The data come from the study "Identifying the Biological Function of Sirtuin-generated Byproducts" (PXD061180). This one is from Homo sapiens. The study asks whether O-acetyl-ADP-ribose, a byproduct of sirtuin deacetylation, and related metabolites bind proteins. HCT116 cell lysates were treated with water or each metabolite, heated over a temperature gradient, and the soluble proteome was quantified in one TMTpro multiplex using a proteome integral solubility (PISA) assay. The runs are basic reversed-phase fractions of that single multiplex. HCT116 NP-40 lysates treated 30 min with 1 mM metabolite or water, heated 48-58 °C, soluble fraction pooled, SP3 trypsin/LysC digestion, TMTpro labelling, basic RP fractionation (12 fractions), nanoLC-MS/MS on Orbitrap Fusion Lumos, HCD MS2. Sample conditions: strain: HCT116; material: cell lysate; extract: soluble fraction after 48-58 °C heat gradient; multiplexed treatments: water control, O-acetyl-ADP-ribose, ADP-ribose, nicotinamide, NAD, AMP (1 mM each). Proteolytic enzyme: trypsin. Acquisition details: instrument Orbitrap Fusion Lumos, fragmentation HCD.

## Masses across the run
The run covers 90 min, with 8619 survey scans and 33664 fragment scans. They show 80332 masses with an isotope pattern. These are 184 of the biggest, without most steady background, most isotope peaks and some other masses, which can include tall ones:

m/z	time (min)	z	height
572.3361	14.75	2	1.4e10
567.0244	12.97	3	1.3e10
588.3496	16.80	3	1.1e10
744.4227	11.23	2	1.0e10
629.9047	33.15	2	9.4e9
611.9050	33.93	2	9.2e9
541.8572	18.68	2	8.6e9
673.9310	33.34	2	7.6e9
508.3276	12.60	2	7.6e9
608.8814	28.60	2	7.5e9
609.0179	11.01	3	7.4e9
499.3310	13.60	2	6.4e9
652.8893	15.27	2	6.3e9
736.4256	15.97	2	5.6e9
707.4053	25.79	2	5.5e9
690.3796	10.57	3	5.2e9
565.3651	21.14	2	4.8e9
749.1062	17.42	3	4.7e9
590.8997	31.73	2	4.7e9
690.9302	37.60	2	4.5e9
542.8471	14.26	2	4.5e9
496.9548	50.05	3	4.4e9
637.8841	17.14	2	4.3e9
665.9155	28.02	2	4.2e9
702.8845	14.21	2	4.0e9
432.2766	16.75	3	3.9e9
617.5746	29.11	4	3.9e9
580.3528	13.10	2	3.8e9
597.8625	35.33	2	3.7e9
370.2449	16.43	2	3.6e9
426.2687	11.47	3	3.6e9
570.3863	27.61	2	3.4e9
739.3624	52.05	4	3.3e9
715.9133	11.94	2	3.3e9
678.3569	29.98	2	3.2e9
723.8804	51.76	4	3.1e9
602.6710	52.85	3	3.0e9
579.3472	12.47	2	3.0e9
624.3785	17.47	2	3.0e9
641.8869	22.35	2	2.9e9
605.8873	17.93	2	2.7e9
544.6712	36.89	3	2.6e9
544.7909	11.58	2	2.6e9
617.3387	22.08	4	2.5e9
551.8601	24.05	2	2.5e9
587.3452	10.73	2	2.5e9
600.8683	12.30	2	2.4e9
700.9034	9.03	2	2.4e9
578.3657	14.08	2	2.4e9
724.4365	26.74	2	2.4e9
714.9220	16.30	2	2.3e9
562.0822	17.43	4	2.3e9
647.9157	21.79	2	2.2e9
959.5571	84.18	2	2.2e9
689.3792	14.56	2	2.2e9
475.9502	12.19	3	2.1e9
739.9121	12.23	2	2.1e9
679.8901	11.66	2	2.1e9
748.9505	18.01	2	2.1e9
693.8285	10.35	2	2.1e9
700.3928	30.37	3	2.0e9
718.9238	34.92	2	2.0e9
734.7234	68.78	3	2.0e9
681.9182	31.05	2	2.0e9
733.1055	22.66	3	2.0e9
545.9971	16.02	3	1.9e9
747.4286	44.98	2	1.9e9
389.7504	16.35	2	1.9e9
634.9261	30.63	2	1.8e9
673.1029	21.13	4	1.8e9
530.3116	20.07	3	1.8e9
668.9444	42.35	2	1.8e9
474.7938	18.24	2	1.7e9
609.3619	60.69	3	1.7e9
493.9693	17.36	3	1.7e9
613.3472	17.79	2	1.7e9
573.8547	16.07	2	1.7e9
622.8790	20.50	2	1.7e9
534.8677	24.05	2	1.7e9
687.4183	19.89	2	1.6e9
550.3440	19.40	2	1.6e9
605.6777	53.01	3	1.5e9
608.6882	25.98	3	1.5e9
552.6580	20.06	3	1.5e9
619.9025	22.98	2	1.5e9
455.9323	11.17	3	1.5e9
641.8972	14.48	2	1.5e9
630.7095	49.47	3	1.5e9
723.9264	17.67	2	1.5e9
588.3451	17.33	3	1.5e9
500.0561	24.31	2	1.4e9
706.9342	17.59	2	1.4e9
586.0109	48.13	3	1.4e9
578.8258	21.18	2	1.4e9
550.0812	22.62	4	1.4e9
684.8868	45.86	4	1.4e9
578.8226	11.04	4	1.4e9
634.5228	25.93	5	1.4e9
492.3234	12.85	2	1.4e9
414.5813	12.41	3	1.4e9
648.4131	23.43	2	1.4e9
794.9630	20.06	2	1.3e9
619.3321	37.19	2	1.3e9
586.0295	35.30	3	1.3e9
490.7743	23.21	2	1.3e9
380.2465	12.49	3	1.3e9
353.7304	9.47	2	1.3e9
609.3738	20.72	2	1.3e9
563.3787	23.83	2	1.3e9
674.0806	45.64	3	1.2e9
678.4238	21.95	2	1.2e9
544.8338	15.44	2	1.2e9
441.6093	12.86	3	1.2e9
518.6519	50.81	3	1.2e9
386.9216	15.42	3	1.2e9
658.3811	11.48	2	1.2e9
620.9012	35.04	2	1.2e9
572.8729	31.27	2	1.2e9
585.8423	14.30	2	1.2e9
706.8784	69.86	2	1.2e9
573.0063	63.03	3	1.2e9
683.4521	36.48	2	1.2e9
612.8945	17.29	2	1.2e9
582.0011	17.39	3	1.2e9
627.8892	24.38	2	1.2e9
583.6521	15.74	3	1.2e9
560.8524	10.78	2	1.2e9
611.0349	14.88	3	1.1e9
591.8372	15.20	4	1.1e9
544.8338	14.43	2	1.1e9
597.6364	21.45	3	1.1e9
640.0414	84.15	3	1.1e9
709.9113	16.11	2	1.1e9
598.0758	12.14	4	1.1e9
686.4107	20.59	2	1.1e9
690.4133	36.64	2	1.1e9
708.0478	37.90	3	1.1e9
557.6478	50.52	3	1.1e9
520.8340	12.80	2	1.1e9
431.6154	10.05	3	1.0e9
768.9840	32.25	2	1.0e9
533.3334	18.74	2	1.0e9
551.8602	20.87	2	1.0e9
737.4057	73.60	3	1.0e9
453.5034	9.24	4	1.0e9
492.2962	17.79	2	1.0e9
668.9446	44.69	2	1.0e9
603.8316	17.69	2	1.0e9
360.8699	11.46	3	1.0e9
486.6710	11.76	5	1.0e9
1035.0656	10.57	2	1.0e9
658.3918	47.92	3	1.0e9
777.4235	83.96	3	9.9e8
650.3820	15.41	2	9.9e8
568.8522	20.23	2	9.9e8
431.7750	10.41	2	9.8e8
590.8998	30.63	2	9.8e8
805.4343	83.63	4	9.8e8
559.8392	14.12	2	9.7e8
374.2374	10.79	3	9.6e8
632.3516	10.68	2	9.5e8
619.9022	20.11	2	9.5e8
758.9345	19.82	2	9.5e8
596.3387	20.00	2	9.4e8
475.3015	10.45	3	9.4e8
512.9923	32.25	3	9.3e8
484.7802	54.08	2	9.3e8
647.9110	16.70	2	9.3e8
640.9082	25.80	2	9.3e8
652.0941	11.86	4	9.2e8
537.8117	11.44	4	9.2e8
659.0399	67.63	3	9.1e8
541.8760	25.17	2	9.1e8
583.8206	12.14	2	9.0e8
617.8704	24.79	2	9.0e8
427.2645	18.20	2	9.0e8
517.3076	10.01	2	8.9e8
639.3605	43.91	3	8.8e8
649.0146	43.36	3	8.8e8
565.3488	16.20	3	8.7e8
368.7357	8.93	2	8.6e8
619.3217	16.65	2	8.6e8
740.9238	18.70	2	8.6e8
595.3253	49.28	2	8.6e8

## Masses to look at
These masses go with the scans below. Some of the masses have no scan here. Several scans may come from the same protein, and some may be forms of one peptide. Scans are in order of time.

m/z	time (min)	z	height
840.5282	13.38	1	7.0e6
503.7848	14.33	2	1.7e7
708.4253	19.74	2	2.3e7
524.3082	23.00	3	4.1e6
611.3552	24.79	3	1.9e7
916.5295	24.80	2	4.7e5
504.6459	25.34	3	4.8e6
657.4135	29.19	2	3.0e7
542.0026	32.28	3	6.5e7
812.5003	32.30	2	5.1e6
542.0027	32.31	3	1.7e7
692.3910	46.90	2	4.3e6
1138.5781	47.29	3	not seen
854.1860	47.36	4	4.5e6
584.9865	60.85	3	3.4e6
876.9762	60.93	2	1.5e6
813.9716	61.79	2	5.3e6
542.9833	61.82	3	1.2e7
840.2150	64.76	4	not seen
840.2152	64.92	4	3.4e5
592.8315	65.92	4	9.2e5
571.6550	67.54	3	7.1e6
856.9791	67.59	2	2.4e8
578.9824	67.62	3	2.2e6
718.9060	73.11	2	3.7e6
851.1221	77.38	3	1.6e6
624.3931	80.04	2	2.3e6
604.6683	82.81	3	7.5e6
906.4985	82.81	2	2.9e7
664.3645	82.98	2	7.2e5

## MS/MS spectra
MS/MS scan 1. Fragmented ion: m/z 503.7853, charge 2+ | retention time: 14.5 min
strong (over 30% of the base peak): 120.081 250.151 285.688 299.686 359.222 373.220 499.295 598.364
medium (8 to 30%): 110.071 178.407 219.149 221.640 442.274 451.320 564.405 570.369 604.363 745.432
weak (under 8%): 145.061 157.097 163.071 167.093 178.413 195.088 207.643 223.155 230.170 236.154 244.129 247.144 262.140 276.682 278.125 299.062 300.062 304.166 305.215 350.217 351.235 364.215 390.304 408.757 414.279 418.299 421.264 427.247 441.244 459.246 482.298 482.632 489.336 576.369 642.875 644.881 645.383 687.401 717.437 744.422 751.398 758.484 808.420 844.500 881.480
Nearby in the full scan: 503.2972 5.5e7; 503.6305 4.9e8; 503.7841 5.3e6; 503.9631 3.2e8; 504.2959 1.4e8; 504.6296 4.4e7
Candidates: {"[TMTpro]-HGVFVGS": "95%"}
Annotated peaks:
110.071,immonium H
120.081,immonium F
145.061,y2-H2O
157.097,internal GV
163.071,y2
219.149,internal VF-CO
244.129,y3-H2O
247.144,internal VF
262.140,y3
304.166,internal GVF
305.215,whole tag
364.215,b4-H2O 2+
373.220,b4 2+
414.279,a1
442.274,b1
499.295,b2
570.369,a3
598.364,b3
717.437,a4
745.432,b4
844.500,b5

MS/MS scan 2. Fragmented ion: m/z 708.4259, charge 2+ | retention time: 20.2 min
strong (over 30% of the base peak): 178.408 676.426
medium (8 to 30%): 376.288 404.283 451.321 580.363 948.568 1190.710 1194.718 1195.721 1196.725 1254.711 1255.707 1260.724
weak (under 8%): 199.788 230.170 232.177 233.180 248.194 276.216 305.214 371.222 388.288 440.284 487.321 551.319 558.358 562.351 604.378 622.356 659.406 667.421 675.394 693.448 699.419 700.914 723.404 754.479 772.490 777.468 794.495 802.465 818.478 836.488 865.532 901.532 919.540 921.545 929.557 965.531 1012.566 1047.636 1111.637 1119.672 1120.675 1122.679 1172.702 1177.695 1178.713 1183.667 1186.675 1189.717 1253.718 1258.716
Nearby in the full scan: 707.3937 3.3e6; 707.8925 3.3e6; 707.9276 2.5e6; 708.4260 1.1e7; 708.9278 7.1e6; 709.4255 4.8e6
Candidates: {"[TMTpro]-VM[Oxidation]ATIEK[TMTpro]": "99%"}
Annotated peaks:
305.214,whole tag
376.288,a1
404.283,b1
451.321,y1
487.321,b2-CH4SO
551.319,b2
558.358,b3-CH4SO
562.351,y2-H2O
580.363,y2
622.356,b3
659.406,b4-CH4SO
676.426,y3-NH3
693.448,y3
699.419,precursor-H2O 2+
723.404,b4
772.490,b5-CH4SO
777.468,y4-NH3
794.495,y4
818.478,b5-H2O
836.488,b5
865.532,y5
901.532,b6-CH4SO
948.568,y6-CH4SO
965.531,b6
1012.566,y6

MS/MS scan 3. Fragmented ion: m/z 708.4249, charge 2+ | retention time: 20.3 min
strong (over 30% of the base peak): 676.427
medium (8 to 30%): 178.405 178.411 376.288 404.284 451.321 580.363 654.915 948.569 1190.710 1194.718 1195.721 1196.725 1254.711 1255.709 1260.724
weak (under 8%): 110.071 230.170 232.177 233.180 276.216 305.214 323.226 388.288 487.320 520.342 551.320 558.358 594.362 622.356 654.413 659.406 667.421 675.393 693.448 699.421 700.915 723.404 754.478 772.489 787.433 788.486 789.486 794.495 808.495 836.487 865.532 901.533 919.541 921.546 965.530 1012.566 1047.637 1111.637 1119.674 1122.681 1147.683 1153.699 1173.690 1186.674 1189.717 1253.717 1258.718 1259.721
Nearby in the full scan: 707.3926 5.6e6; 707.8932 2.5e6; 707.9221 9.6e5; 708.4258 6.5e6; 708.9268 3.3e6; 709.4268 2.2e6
The same precursor as scan 2 and at about the same time. Shared peaks include scan 2's b5, b6, y1, y2, y3, y4, y5 and y6.
Candidates: {"[TMTpro]-VM[Oxidation]ATIEK[TMTpro]": "99%"}
Annotated peaks:
305.214,whole tag
376.288,a1
404.284,b1
451.321,y1
487.320,b2-CH4SO
551.320,b2
558.358,b3-CH4SO
580.363,y2
594.362,a3
622.356,b3
659.406,b4-CH4SO
676.427,y3-NH3
693.448,y3
699.421,precursor-H2O 2+
723.404,b4
772.489,b5-CH4SO
794.495,y4
808.495,a5
836.487,b5
865.532,y5
901.533,b6-CH4SO
948.569,y6-CH4SO
965.530,b6
1012.566,y6

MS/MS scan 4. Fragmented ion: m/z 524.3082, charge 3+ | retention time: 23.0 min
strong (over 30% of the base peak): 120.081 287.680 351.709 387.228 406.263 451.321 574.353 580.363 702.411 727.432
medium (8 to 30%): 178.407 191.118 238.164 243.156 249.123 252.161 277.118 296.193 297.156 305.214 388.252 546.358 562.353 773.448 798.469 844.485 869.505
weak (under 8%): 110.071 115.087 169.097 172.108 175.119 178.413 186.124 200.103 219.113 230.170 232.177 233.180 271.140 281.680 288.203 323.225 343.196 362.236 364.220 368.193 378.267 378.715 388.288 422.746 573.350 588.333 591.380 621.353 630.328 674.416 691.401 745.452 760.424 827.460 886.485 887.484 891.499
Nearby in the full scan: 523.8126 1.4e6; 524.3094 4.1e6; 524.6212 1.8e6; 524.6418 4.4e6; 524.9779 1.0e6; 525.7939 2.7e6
Candidates: {"[TMTpro]-TPAQAAFEK[TMTpro]": "99%"}
Annotated peaks:
120.081,immonium F
169.097,internal PA
172.108,internal AQ-CO
191.118,internal AF-CO
200.103,internal AQ
219.113,internal AF
249.123,internal FE-CO
271.140,internal AQA
277.118,internal FE
281.680,y2-H2O 2+
297.156,internal PAQ
305.214,whole tag
364.220,y3 2+
368.193,internal PAQA
378.267,a1
406.263,b1
451.321,y1
546.358,a3
562.353,y2-H2O
574.353,b3
580.363,y2
674.416,a4
702.411,b4
727.432,y3
745.452,a5
773.448,b5
798.469,y4
827.460,b6-NH3
844.485,b6
869.505,y5

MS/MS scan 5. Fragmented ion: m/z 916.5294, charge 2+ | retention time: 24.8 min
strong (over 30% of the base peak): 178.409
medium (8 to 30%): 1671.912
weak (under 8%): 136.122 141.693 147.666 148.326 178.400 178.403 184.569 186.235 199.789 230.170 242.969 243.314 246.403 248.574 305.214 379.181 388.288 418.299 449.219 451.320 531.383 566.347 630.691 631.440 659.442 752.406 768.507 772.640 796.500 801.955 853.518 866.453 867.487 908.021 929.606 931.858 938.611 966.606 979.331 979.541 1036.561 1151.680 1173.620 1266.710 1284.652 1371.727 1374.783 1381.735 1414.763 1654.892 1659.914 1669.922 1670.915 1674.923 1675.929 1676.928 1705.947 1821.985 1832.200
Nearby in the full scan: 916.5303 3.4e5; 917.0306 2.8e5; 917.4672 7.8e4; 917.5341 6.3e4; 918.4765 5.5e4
Candidates: {"[TMTpro]-LLQHGINADDK[TMTpro]": "99%"}
Annotated peaks:
305.214,whole tag
418.299,b1
451.320,y1
531.383,b2
566.347,y2
631.440,a3
659.442,b3
752.406,y4
768.507,a4
796.500,b4
853.518,b5
866.453,y5
908.021,precursor-NH3 2+
938.611,a6
966.606,b6
979.541,y6
1036.561,y7
1151.680,b8
1173.620,y8
1266.710,b9
1284.652,y9-NH3
1381.735,b10
1414.763,y10

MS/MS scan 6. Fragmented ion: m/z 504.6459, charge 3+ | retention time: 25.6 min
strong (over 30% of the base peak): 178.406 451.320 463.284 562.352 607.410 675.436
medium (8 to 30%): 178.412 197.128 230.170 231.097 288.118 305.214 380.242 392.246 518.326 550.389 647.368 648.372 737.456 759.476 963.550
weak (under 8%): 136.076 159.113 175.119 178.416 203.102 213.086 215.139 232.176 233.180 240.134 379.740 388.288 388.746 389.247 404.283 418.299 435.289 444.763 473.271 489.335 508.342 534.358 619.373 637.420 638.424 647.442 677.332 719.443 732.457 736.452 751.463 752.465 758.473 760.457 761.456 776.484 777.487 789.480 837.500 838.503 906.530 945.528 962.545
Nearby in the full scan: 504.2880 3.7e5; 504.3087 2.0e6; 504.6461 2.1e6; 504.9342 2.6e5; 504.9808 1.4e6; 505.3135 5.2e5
Candidates: {"[TMTpro]-VNELNSVK[TMTpro] isolated at M+1": "25%", "[Acetyl]-SK[TMTpro]ISEAVK[TMTpro]": "10%"}
More than one peptide fits the precursor and some of the fragments.
Annotated peaks for the first candidate:
305.214,whole tag
404.283,b1
451.320,y1
518.326,b2
550.389,y2
619.373,a3
637.420,y3
638.424,y3 iso1
647.368,b3
648.372,b3 iso1
732.457,a4
751.463,y4
752.465,y4 iso1
760.457,b4
761.456,b4 iso1

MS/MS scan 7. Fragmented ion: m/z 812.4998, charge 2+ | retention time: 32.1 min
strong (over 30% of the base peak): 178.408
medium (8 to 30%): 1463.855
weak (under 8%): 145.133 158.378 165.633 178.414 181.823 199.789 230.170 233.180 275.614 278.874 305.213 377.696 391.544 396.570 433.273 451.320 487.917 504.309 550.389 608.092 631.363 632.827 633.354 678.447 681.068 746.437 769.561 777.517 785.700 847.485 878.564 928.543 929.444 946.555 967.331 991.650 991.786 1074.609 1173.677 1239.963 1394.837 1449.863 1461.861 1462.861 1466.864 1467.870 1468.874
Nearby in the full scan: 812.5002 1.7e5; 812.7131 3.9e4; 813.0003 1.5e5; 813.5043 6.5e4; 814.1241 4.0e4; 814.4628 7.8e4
Candidates: {"[TMTpro]-QAELTVQVK[TMTpro]": "99%"}
Annotated peaks:
305.213,whole tag
433.273,b1
451.320,y1
504.309,b2
550.389,y2
633.354,b3
678.447,y3
746.437,b4
777.517,y4
847.485,b5
878.564,y5
928.543,b6-H2O
946.555,b6
991.650,y6
1074.609,b7
1173.677,b8

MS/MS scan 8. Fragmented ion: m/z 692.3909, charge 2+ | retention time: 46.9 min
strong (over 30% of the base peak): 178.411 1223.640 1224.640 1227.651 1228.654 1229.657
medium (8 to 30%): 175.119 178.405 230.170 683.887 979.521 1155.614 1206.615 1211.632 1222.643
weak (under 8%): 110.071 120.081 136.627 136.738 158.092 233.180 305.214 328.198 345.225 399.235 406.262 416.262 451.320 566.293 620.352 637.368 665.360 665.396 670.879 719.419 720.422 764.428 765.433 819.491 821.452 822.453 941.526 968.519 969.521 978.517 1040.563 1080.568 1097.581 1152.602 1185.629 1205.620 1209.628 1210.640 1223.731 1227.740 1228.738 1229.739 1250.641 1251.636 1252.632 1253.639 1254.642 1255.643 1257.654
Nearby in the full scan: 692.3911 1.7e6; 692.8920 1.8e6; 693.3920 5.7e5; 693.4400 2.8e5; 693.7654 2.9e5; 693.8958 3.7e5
Candidates: {"[TMTpro]-TC[Carbamidomethyl]VVGFAGLR": "90%"}
Annotated peaks:
120.081,immonium F
158.092,y1-NH3
175.119,y1
305.214,whole tag
328.198,y3-NH3
345.225,y3
399.235,y4-NH3
406.262,b1
416.262,y4
566.293,b2
620.352,y6
637.368,a3
665.360,b3
719.419,y7
764.428,b4
821.452,b5
968.519,b6
978.517,y9

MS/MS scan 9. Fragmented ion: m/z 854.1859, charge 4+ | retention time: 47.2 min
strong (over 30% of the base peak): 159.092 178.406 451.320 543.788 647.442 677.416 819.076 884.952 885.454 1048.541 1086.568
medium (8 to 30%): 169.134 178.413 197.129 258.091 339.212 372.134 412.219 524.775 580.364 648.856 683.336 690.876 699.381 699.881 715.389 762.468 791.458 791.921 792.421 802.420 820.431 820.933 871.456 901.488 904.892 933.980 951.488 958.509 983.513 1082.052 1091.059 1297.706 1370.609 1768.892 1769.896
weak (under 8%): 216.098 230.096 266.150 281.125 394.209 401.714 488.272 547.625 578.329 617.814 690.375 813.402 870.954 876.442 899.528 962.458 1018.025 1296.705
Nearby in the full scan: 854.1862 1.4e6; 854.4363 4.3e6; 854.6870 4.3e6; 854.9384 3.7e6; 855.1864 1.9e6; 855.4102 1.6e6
Candidates: {"[TMTpro]-C[Carbamidomethyl]LHSVGQPLTGQGEPVSQWPC[Carbamidomethyl]NPEK[TMTpro]": "99%"}
Annotated peaks:
159.092,immonium W
169.134,internal PV-CO
197.129,internal PV
216.098,internal SQ
230.096,internal PC[Carbamidomethyl]-CO
258.091,internal PC[Carbamidomethyl]
339.212,y3 2+
372.134,internal PC[Carbamidomethyl]N
401.714,b4 2+
412.219,internal PVSQ
451.320,y1
524.775,y6 2+
543.788,b7 2+
578.329,b2
580.364,y2
617.814,y7 2+
648.856,b9 2+
677.416,y3
690.375,b10-H2O 2+
690.876,b10-H2O 2+ iso1
699.381,b10 2+
699.881,b10 2+ iso1
715.389,b3
791.458,y4
791.921,b12 2+
792.421,b12 2+ iso1
802.420,b4
820.431,b13 2+
820.933,b13 2+ iso1
876.442,b14-NH3 2+
884.952,b14 2+
885.454,b14 2+ iso1
901.488,b5
951.488,y5
958.509,b6
1018.025,b17-NH3 2+
1048.541,y6
1082.052,b18-NH3 2+
1086.568,b7
1296.705,b9
1297.706,b9 iso1
1768.892,b14
1769.896,b14 iso1

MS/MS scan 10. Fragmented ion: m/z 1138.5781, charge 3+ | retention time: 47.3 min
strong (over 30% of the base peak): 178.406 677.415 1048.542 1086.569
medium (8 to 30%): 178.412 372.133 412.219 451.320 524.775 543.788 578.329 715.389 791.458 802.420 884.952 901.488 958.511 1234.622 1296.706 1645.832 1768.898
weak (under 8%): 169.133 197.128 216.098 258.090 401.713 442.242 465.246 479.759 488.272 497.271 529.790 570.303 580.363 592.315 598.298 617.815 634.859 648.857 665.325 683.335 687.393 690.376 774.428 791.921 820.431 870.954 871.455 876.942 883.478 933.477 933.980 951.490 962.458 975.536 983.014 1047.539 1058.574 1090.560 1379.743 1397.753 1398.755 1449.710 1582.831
The same neutral mass as scan 9, in a different charge state and at about the same time. Shared peaks include scan 9's y1, y2, y3, y4, y5, y6, y6 2+ and y7 2+.
Candidates: {"[TMTpro]-C[Carbamidomethyl]LHSVGQPLTGQGEPVSQWPC[Carbamidomethyl]NPEK[TMTpro]": "99%"}
Annotated peaks:
169.133,internal PV-CO
197.128,internal PV
216.098,internal SQ
258.090,internal PC[Carbamidomethyl]
372.133,internal PC[Carbamidomethyl]N
401.713,b4 2+
412.219,internal PVSQ
442.242,b5-H2O 2+
451.320,y1
465.246,b1
479.759,b6 2+
497.271,internal PLTGQ
524.775,y6 2+
543.788,b7 2+
578.329,b2
580.363,y2
592.315,b8 2+
598.298,internal PVSQW
617.815,y7 2+
648.857,b9 2+
677.415,y3
687.393,a3
690.376,b10-H2O 2+
715.389,b3
774.428,y4-NH3
791.458,y4
791.921,b12 2+
802.420,b4
820.431,b13 2+
883.478,b5-H2O
884.952,b14 2+
901.488,b5
933.477,b15 2+
933.980,b15 2+ iso1
951.490,y5
958.511,b6
983.014,b16 2+
1048.542,y6
1058.574,a7
1086.569,b7
1090.560,b18 2+
1234.622,y7
1296.706,b9
1379.743,b10-H2O
1397.753,b10
1398.755,b10 iso1
1449.710,y9
1582.831,b12
1645.832,y11
1768.898,b14

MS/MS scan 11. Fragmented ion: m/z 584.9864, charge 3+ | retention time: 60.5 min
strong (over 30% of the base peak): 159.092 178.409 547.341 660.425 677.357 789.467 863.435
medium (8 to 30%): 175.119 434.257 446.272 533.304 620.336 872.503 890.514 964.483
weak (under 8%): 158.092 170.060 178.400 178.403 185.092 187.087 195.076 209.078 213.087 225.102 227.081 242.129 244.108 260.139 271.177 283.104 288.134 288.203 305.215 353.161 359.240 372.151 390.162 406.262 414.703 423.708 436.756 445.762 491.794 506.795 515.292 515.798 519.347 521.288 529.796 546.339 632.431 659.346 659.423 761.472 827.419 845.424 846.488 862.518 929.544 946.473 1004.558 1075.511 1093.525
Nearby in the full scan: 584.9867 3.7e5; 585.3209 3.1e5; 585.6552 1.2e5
Candidates: {"[TMTpro]-ELLETWGSSSAIR": "99%"}
Annotated peaks:
158.092,y1-NH3
159.092,immonium W
175.119,y1
244.108,internal WG
260.139,internal TW-CO
271.177,y2-NH3
288.134,internal TW
288.203,y2
305.215,whole tag
359.240,y3
406.262,a1
423.708,y8-NH3 2+
434.257,b1
446.272,y4
515.292,y5-H2O
519.347,a2
533.304,y5
547.341,b2
620.336,y6
632.431,a3
659.346,y7-H2O
660.425,b3
677.357,y7
761.472,a4
789.467,b4
845.424,y8-H2O
862.518,a5
863.435,y8
872.503,b5-H2O
890.514,b5
946.473,y9-H2O
964.483,y9
1075.511,y10-H2O
1093.525,y10

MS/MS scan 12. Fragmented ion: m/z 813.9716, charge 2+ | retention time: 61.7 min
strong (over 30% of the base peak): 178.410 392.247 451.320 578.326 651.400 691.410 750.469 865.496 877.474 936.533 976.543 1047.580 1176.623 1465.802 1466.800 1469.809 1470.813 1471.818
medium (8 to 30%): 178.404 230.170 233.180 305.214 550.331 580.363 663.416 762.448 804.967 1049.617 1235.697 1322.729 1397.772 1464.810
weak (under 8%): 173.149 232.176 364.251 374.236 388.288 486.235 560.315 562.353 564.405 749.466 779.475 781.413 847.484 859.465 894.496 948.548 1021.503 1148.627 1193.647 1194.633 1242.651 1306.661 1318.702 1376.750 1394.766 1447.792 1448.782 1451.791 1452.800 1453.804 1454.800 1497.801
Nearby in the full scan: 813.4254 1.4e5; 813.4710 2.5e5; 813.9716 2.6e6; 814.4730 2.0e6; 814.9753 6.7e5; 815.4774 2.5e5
Candidates: {"[TMTpro]-SWLADVAEK[TMTpro]": "99%"}
Annotated peaks:
305.214,whole tag
364.251,a1
392.247,b1
451.320,y1
486.235,internal WLAD
550.331,a2
560.315,b2-H2O
562.353,y2-H2O
578.326,b2
580.363,y2
651.400,y3
663.416,a3
691.410,b3
750.469,y4
762.448,b4
804.967,precursor-H2O 2+
847.484,y5-H2O
859.465,b5-H2O
865.496,y5
877.474,b5
936.533,y6
948.548,a6
976.543,b6
1047.580,b7
1049.617,y7
1148.627,a8
1176.623,b8
1235.697,y8

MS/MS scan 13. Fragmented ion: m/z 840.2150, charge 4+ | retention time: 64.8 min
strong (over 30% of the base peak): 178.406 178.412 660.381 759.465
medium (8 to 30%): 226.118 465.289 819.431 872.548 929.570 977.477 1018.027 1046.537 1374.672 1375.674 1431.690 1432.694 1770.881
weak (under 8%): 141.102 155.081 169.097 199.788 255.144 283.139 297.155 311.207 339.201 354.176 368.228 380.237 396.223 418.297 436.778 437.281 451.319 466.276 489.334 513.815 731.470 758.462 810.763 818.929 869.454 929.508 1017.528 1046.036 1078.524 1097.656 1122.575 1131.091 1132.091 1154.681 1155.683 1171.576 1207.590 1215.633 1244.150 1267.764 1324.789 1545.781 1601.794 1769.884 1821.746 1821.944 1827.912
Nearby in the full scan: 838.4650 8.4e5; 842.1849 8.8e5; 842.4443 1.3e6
Candidates: {"[TMTpro]-LAGGGVLGPAGLGPAQTPPYRPGPPDPPPPPR": "90%"}
Annotated peaks:
226.118,internal GPA
255.144,y2-NH3
283.139,internal GPAG
297.155,internal PAQ
339.201,internal LGPA
354.176,internal GPAQ
396.223,internal PAGLG
418.297,b1
466.276,y4
489.334,b2
660.381,y6
731.470,a6
759.465,b6
818.929,y15 2+
869.454,y16 2+
872.548,b7
929.570,b8
1017.528,y19 2+
1046.036,y20 2+
1097.656,b10
1122.575,y22-NH3 2+
1131.091,y22 2+
1154.681,b11
1267.764,b12
1324.789,b13

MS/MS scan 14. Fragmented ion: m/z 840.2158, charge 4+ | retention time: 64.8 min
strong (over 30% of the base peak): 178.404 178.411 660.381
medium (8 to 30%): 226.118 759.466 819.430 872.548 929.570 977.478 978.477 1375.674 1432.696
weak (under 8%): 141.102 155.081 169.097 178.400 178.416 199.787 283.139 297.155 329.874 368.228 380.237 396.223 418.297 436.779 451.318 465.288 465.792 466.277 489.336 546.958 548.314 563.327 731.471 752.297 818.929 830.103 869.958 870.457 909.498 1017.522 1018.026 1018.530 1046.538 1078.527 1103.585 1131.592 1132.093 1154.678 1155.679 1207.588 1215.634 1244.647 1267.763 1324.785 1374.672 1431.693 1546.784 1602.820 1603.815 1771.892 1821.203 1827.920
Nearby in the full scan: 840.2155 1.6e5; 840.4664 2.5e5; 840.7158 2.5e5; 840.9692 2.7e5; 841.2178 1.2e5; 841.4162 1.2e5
The same precursor as scan 13 and at about the same time. Recurring here: that scan's b8, b11, b12, b13, y4, y6, y15 2+ and y19 2+.
Candidates: {"[TMTpro]-LAGGGVLGPAGLGPAQTPPYRPGPPDPPPPPR": "90%"}
Annotated peaks:
226.118,internal GPA
283.139,internal GPAG
297.155,internal PAQ
396.223,internal PAGLG
418.297,b1
466.277,y4
489.336,b2
563.327,y5
660.381,y6
731.471,a6
759.466,b6
818.929,y15 2+
819.430,y15 2+ iso1
872.548,b7
929.570,b8
1017.522,y19 2+
1018.026,y19 2+ iso1
1018.530,y19 2+ iso2
1154.678,b11
1267.763,b12
1324.785,b13

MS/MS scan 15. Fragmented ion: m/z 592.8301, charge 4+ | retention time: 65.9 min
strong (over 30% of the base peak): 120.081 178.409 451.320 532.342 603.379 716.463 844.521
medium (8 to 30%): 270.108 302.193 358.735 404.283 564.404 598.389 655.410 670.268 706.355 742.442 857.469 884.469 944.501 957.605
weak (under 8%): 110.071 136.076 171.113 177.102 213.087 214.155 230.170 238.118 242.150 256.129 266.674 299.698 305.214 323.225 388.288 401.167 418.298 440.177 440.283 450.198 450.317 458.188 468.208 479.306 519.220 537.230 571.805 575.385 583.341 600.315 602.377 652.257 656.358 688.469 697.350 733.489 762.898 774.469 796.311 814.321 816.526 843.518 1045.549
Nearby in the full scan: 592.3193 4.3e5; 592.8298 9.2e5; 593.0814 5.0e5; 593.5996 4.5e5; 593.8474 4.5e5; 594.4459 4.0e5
Candidates: {"[TMTpro]-VQALQIPDGPTSDSGFK[TMTpro]": "99%"}
Annotated peaks:
120.081,immonium F
213.087,internal PD
214.155,internal LQ-CO
238.118,internal GPT-H2O
242.150,internal LQ
256.129,internal GPT
270.108,internal PDG
299.698,y2 2+
305.214,whole tag
401.167,internal PTSD
404.283,b1
451.320,y1
468.208,internal PDGPT
532.342,b2
571.805,y8 2+
575.385,a3
598.389,y2
600.315,y9 2+
603.379,b3
655.410,y3
688.469,a4
697.350,y11-H2O 2+
706.355,y11 2+
716.463,b4
742.442,y4
762.898,y12 2+
816.526,a5
844.521,b5
857.469,y5
944.501,y6
957.605,b6
1045.549,y7

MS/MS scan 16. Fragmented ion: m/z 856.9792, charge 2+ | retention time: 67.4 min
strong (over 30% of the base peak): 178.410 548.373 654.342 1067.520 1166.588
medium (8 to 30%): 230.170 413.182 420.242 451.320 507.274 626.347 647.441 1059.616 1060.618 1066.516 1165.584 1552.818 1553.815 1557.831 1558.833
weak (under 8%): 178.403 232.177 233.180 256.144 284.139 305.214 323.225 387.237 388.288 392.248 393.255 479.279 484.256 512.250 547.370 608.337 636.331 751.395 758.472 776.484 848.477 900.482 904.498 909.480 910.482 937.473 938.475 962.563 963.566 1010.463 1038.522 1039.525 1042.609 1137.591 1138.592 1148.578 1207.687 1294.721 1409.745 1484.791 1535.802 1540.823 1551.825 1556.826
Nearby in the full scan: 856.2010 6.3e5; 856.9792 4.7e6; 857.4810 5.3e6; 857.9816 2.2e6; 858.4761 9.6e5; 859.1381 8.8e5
Candidates: {"[TMTpro]-DSFPWEVPK[TMTpro]": "99%"}
Annotated peaks:
256.144,internal PW-CO
284.139,internal PW
305.214,whole tag
392.248,a1
413.182,internal PWE
420.242,b1
451.320,y1
479.279,a2
507.274,b2
512.250,internal PWEV
548.373,y2
626.347,a3
636.331,b3-H2O
647.441,y3
654.342,b3
751.395,b4
758.472,y4-H2O
776.484,y4
909.480,a5
937.473,b5
962.563,y5
1038.522,a6
1059.616,y6
1066.516,b6
1137.591,a7
1165.584,b7

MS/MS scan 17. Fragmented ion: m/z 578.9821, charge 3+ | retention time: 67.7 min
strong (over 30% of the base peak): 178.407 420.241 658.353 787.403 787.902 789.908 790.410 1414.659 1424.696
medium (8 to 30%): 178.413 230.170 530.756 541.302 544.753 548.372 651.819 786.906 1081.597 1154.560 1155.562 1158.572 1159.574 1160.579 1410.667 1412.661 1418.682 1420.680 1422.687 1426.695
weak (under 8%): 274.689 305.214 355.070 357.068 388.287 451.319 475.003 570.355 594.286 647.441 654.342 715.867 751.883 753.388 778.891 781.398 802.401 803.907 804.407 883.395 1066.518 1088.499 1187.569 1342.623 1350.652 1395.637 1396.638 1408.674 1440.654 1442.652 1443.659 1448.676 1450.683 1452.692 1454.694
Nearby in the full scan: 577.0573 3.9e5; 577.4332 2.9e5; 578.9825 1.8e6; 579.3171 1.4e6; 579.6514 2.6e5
Relative to scan 16, the neutral mass is about 21.98 Da heavier. Shared peaks include scan 16's b1, b3, y1, y2 and y3. Shifted by that mass: scan 16's b6 to 1088.499, b7 to 1187.569, y6 to 1081.597.
Candidates: {"[TMTpro]-DSFPWEVPK[TMTpro] and a sodium ion in place of a proton (+21.982 Da), position not fixed by the fragments": "90%"}
Annotated peaks:
274.689,y2 2+
305.214,whole tag
420.241,b1
451.319,y1
541.302,y6 2+
548.372,y2
647.441,y3
654.342,b3
658.353,y8 2+
1081.597,y6
1088.499,b6
1159.574,a7
1160.579,a7 iso1
1187.569,b7

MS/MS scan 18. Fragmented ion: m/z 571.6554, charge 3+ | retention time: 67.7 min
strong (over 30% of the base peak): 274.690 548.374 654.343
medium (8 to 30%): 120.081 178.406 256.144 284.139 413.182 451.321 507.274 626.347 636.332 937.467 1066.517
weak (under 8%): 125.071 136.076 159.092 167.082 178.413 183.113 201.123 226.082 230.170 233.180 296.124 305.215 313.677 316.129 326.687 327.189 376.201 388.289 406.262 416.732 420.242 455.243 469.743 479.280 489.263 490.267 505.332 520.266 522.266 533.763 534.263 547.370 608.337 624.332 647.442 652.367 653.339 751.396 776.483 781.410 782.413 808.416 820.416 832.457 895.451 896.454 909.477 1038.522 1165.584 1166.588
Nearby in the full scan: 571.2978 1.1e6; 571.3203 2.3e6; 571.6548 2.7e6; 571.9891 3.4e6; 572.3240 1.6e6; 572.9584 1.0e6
The same neutral mass as scan 16, at another charge and at about the same time. Recurring here: that scan's b4, b5, b6, b7, y1, y2, y3 and y4.
Candidates: {"[TMTpro]-DSFPWEVPK[TMTpro]": "99%"}
Annotated peaks:
120.081,immonium F
159.092,immonium W
256.144,internal PW-CO
274.690,y2 2+
284.139,internal PW
305.215,whole tag
316.129,internal WE
413.182,internal PWE
420.242,b1
451.321,y1
479.280,a2
489.263,b2-H2O
507.274,b2
548.374,y2
626.347,a3
636.332,b3-H2O
647.442,y3
654.343,b3
751.396,b4
776.483,y4
909.477,a5
937.467,b5
1038.522,a6
1066.517,b6
1165.584,b7
1166.588,b7 iso1

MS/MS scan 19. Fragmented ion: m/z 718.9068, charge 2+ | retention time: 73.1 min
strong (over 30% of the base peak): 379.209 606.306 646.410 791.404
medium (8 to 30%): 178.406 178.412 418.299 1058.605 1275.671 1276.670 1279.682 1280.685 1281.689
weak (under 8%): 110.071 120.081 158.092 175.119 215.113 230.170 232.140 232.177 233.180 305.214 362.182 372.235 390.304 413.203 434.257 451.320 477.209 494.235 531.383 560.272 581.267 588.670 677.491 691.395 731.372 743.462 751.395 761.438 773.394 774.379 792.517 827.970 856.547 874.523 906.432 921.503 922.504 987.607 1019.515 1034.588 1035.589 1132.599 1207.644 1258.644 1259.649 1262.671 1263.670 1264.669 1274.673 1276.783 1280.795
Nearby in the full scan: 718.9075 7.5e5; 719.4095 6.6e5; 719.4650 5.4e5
Candidates: {"[TMTpro]-LIDPISDFGR": "99%"}
Annotated peaks:
120.081,immonium F
158.092,y1-NH3
175.119,y1
215.113,y2-NH3
232.140,y2
305.214,whole tag
362.182,y3-NH3
379.209,y3
390.304,a1
413.203,internal DPIS
418.299,b1
477.209,y4-NH3
494.235,y4
531.383,b2
560.272,internal PISDF
581.267,y5
646.410,b3
743.462,b4
773.394,y7-H2O
774.379,y7-NH3
791.404,y7
856.547,b5
906.432,y8
1019.515,y9
1058.605,b7

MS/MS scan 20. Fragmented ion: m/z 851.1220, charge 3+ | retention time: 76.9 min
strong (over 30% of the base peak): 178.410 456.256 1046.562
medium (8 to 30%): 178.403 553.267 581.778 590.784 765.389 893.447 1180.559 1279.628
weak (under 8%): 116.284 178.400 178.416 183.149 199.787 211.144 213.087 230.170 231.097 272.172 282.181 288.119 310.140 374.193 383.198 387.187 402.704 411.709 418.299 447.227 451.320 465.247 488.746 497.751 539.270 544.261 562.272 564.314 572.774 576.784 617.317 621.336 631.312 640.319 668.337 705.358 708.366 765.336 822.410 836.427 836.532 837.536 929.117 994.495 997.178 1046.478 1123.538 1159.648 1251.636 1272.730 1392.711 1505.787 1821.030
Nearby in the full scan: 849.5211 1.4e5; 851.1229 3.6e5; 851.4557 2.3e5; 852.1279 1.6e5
Candidates: {"[TMTpro]-C[Carbamidomethyl]VGSGGATEGVLLPLAPPDPSPR": "99%"}
Annotated peaks:
183.149,internal LP-CO
211.144,internal LP
213.087,internal PD
231.097,internal TE
272.172,y2
282.181,internal PLA
288.119,internal TEG
310.140,internal PPD
374.193,y7-H2O 2+
383.198,y7 2+
387.187,internal TEGV
456.256,y4
465.247,b1
564.314,b2
621.336,b3
668.337,y6
708.366,b4
765.389,b5
822.410,b6
836.427,y8
893.447,b7
994.495,b8
1046.562,y10
1123.538,b9
1159.648,y11
1180.559,b10
1251.636,a11
1272.730,y12
1279.628,b11
1392.711,b12
1505.787,b13

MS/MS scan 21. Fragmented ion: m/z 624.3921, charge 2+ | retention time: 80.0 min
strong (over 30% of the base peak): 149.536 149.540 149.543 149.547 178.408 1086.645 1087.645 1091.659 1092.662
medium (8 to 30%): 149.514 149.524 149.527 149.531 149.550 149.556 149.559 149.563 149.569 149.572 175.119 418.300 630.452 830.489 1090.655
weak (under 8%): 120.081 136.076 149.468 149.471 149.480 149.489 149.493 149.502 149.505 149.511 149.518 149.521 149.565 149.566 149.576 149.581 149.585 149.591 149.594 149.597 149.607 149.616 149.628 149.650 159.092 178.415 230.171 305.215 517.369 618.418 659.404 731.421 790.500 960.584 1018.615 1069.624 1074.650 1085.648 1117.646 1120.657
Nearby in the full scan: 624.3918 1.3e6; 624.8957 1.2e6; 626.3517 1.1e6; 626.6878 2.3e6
Candidates: {"[TMTpro]-LVLWSGLR": "90%"}
Annotated peaks:
159.092,immonium W
175.119,y1
305.215,whole tag
418.300,b1
517.369,b2
630.452,b3
731.421,y6
830.489,y7
960.584,b6

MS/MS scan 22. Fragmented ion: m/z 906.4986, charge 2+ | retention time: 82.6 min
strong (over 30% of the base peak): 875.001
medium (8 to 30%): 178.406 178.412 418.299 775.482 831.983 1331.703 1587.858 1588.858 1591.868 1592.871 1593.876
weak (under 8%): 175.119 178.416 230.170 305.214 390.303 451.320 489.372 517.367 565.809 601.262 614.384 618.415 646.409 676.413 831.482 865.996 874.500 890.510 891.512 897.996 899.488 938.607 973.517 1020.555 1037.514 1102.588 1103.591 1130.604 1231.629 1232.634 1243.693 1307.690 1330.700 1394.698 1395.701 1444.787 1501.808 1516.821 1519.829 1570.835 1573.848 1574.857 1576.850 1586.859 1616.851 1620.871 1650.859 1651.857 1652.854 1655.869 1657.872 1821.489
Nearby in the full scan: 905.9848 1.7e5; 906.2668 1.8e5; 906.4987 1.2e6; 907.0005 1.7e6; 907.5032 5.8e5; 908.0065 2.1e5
Candidates: {"[TMTpro]-IVEM[Oxidation]EDVGLLFAR": "90%"}
Annotated peaks:
175.119,y1
305.214,whole tag
390.303,a1
418.299,b1
489.372,a2
517.367,b2
618.415,a3
646.409,b3
676.413,y6
775.482,y7
874.500,precursor-CH4SO 2+
890.510,y8
973.517,b6-CH4SO
1037.514,b6
1102.588,y10-CH4SO
1231.629,y11-CH4SO
1330.700,y12-CH4SO
1394.698,y12

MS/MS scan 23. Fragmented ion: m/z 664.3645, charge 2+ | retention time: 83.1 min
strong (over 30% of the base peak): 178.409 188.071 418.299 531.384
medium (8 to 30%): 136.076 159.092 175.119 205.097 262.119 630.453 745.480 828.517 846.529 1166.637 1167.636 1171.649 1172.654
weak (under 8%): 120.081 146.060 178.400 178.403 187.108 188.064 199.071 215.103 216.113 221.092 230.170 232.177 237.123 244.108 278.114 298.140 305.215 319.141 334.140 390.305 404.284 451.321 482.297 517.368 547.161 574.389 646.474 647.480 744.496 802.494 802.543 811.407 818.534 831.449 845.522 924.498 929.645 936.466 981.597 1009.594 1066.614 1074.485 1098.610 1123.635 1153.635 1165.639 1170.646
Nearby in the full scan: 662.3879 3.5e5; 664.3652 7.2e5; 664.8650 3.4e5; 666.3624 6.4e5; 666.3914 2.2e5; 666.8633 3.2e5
Candidates: {"[TMTpro]-IIVDTYGGW": "99%"}
Annotated peaks:
136.076,immonium Y
159.092,immonium W
187.108,internal VD-CO
205.097,y1
215.103,internal VD
221.092,internal YG
244.108,y2-H2O
262.119,y2
278.114,internal YGG
305.215,whole tag
319.141,y3
390.305,a1
418.299,b1
531.384,b2
630.453,b3
745.480,b4
818.534,a5
828.517,b5-H2O
846.529,b5
981.597,a6
1009.594,b6
1066.614,b7
1123.635,b8

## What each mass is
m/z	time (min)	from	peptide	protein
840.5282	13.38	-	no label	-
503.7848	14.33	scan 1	[TMTpro]-HGVFVGS	PCK2
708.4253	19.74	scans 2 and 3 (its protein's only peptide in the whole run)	[TMTpro]-VM[Oxidation]ATIEK[TMTpro]	BCL7C (rests on one peptide)
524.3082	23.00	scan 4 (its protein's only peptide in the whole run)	[TMTpro]-TPAQAAFEK[TMTpro]	FAM32A (rests on one peptide)
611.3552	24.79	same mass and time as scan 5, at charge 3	[TMTpro]-LLQHGINADDK[TMTpro]	IPO9
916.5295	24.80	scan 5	[TMTpro]-LLQHGINADDK[TMTpro]	IPO9
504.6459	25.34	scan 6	[TMTpro]-VNELNSVK[TMTpro] isolated at M+1 (only a guess)	-
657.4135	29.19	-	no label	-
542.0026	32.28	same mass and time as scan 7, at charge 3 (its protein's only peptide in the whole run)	[TMTpro]-QAELTVQVK[TMTpro]	PVR (rests on one peptide)
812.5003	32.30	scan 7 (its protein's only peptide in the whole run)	[TMTpro]-QAELTVQVK[TMTpro]	PVR (rests on one peptide)
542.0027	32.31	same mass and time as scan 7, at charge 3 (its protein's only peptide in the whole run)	[TMTpro]-QAELTVQVK[TMTpro]	PVR (rests on one peptide)
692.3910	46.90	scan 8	[TMTpro]-TC[Carbamidomethyl]VVGFAGLR	TELO2
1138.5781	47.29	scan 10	[TMTpro]-C[Carbamidomethyl]LHSVGQPLTGQGEPVSQWPC[Carbamidomethyl]NPEK[TMTpro]	PCK2
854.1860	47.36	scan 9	[TMTpro]-C[Carbamidomethyl]LHSVGQPLTGQGEPVSQWPC[Carbamidomethyl]NPEK[TMTpro]	PCK2
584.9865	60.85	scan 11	[TMTpro]-ELLETWGSSSAIR	TELO2
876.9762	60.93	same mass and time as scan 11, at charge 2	[TMTpro]-ELLETWGSSSAIR	TELO2
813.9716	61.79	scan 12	[TMTpro]-SWLADVAEK[TMTpro]	TELO2
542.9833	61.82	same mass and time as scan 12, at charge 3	[TMTpro]-SWLADVAEK[TMTpro]	TELO2
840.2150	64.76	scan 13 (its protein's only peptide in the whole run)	[TMTpro]-LAGGGVLGPAGLGPAQTPPYRPGPPDPPPPPR	PRR12 (rests on one peptide)
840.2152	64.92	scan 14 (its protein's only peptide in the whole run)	[TMTpro]-LAGGGVLGPAGLGPAQTPPYRPGPPDPPPPPR	PRR12 (rests on one peptide)
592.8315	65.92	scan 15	[TMTpro]-VQALQIPDGPTSDSGFK[TMTpro]	IPO9
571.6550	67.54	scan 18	[TMTpro]-DSFPWEVPK[TMTpro]	MAT2A
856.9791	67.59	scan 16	[TMTpro]-DSFPWEVPK[TMTpro]	MAT2A
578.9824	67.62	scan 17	[TMTpro]-DSFPWEVPK[TMTpro] + a sodium ion in place of a proton (+21.982 Da) (site open)	MAT2A
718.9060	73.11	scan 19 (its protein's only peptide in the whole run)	[TMTpro]-LIDPISDFGR	MTMR8 (rests on one peptide)
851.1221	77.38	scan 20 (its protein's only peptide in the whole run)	[TMTpro]-C[Carbamidomethyl]VGSGGATEGVLLPLAPPDPSPR	ICAM5 (rests on one peptide)
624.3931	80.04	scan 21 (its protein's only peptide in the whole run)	[TMTpro]-LVLWSGLR	SMO (rests on one peptide)
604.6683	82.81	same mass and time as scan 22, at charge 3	[TMTpro]-IVEM[Oxidation]EDVGLLFAR	SLC1A5
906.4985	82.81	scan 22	[TMTpro]-IVEM[Oxidation]EDVGLLFAR	SLC1A5
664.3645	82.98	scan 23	[TMTpro]-IIVDTYGGW	MAT2A (or a close relative)

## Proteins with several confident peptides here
- Scans 1, 9 and 10: 2 peptides of Phosphoenolpyruvate carboxykinase [GTP], mitochondrial (PCK2, Q16822). These scans cover residues 210-234 and 470-476 of its 640 residues.
- Scans 5 and 15: 2 peptides of Importin-9 (IPO9, Q96P70). These scans cover residues 249-265 and 866-876 of its 1041 residues.
- Scans 8, 11 and 12: 3 peptides of Telomere length regulation protein TEL2 homolog (TELO2, Q9Y4R8). These scans cover residues 338-350, 567-576 and 799-807 of its 837 residues.
- Scans 16, 17, 18 and 23: 2 peptides of S-adenosylmethionine synthase isoform type-2 (MAT2A, P31153). These scans cover residues 266-274 and 383-391 of its 395 residues. 1 of the peptides could also come from a close relative.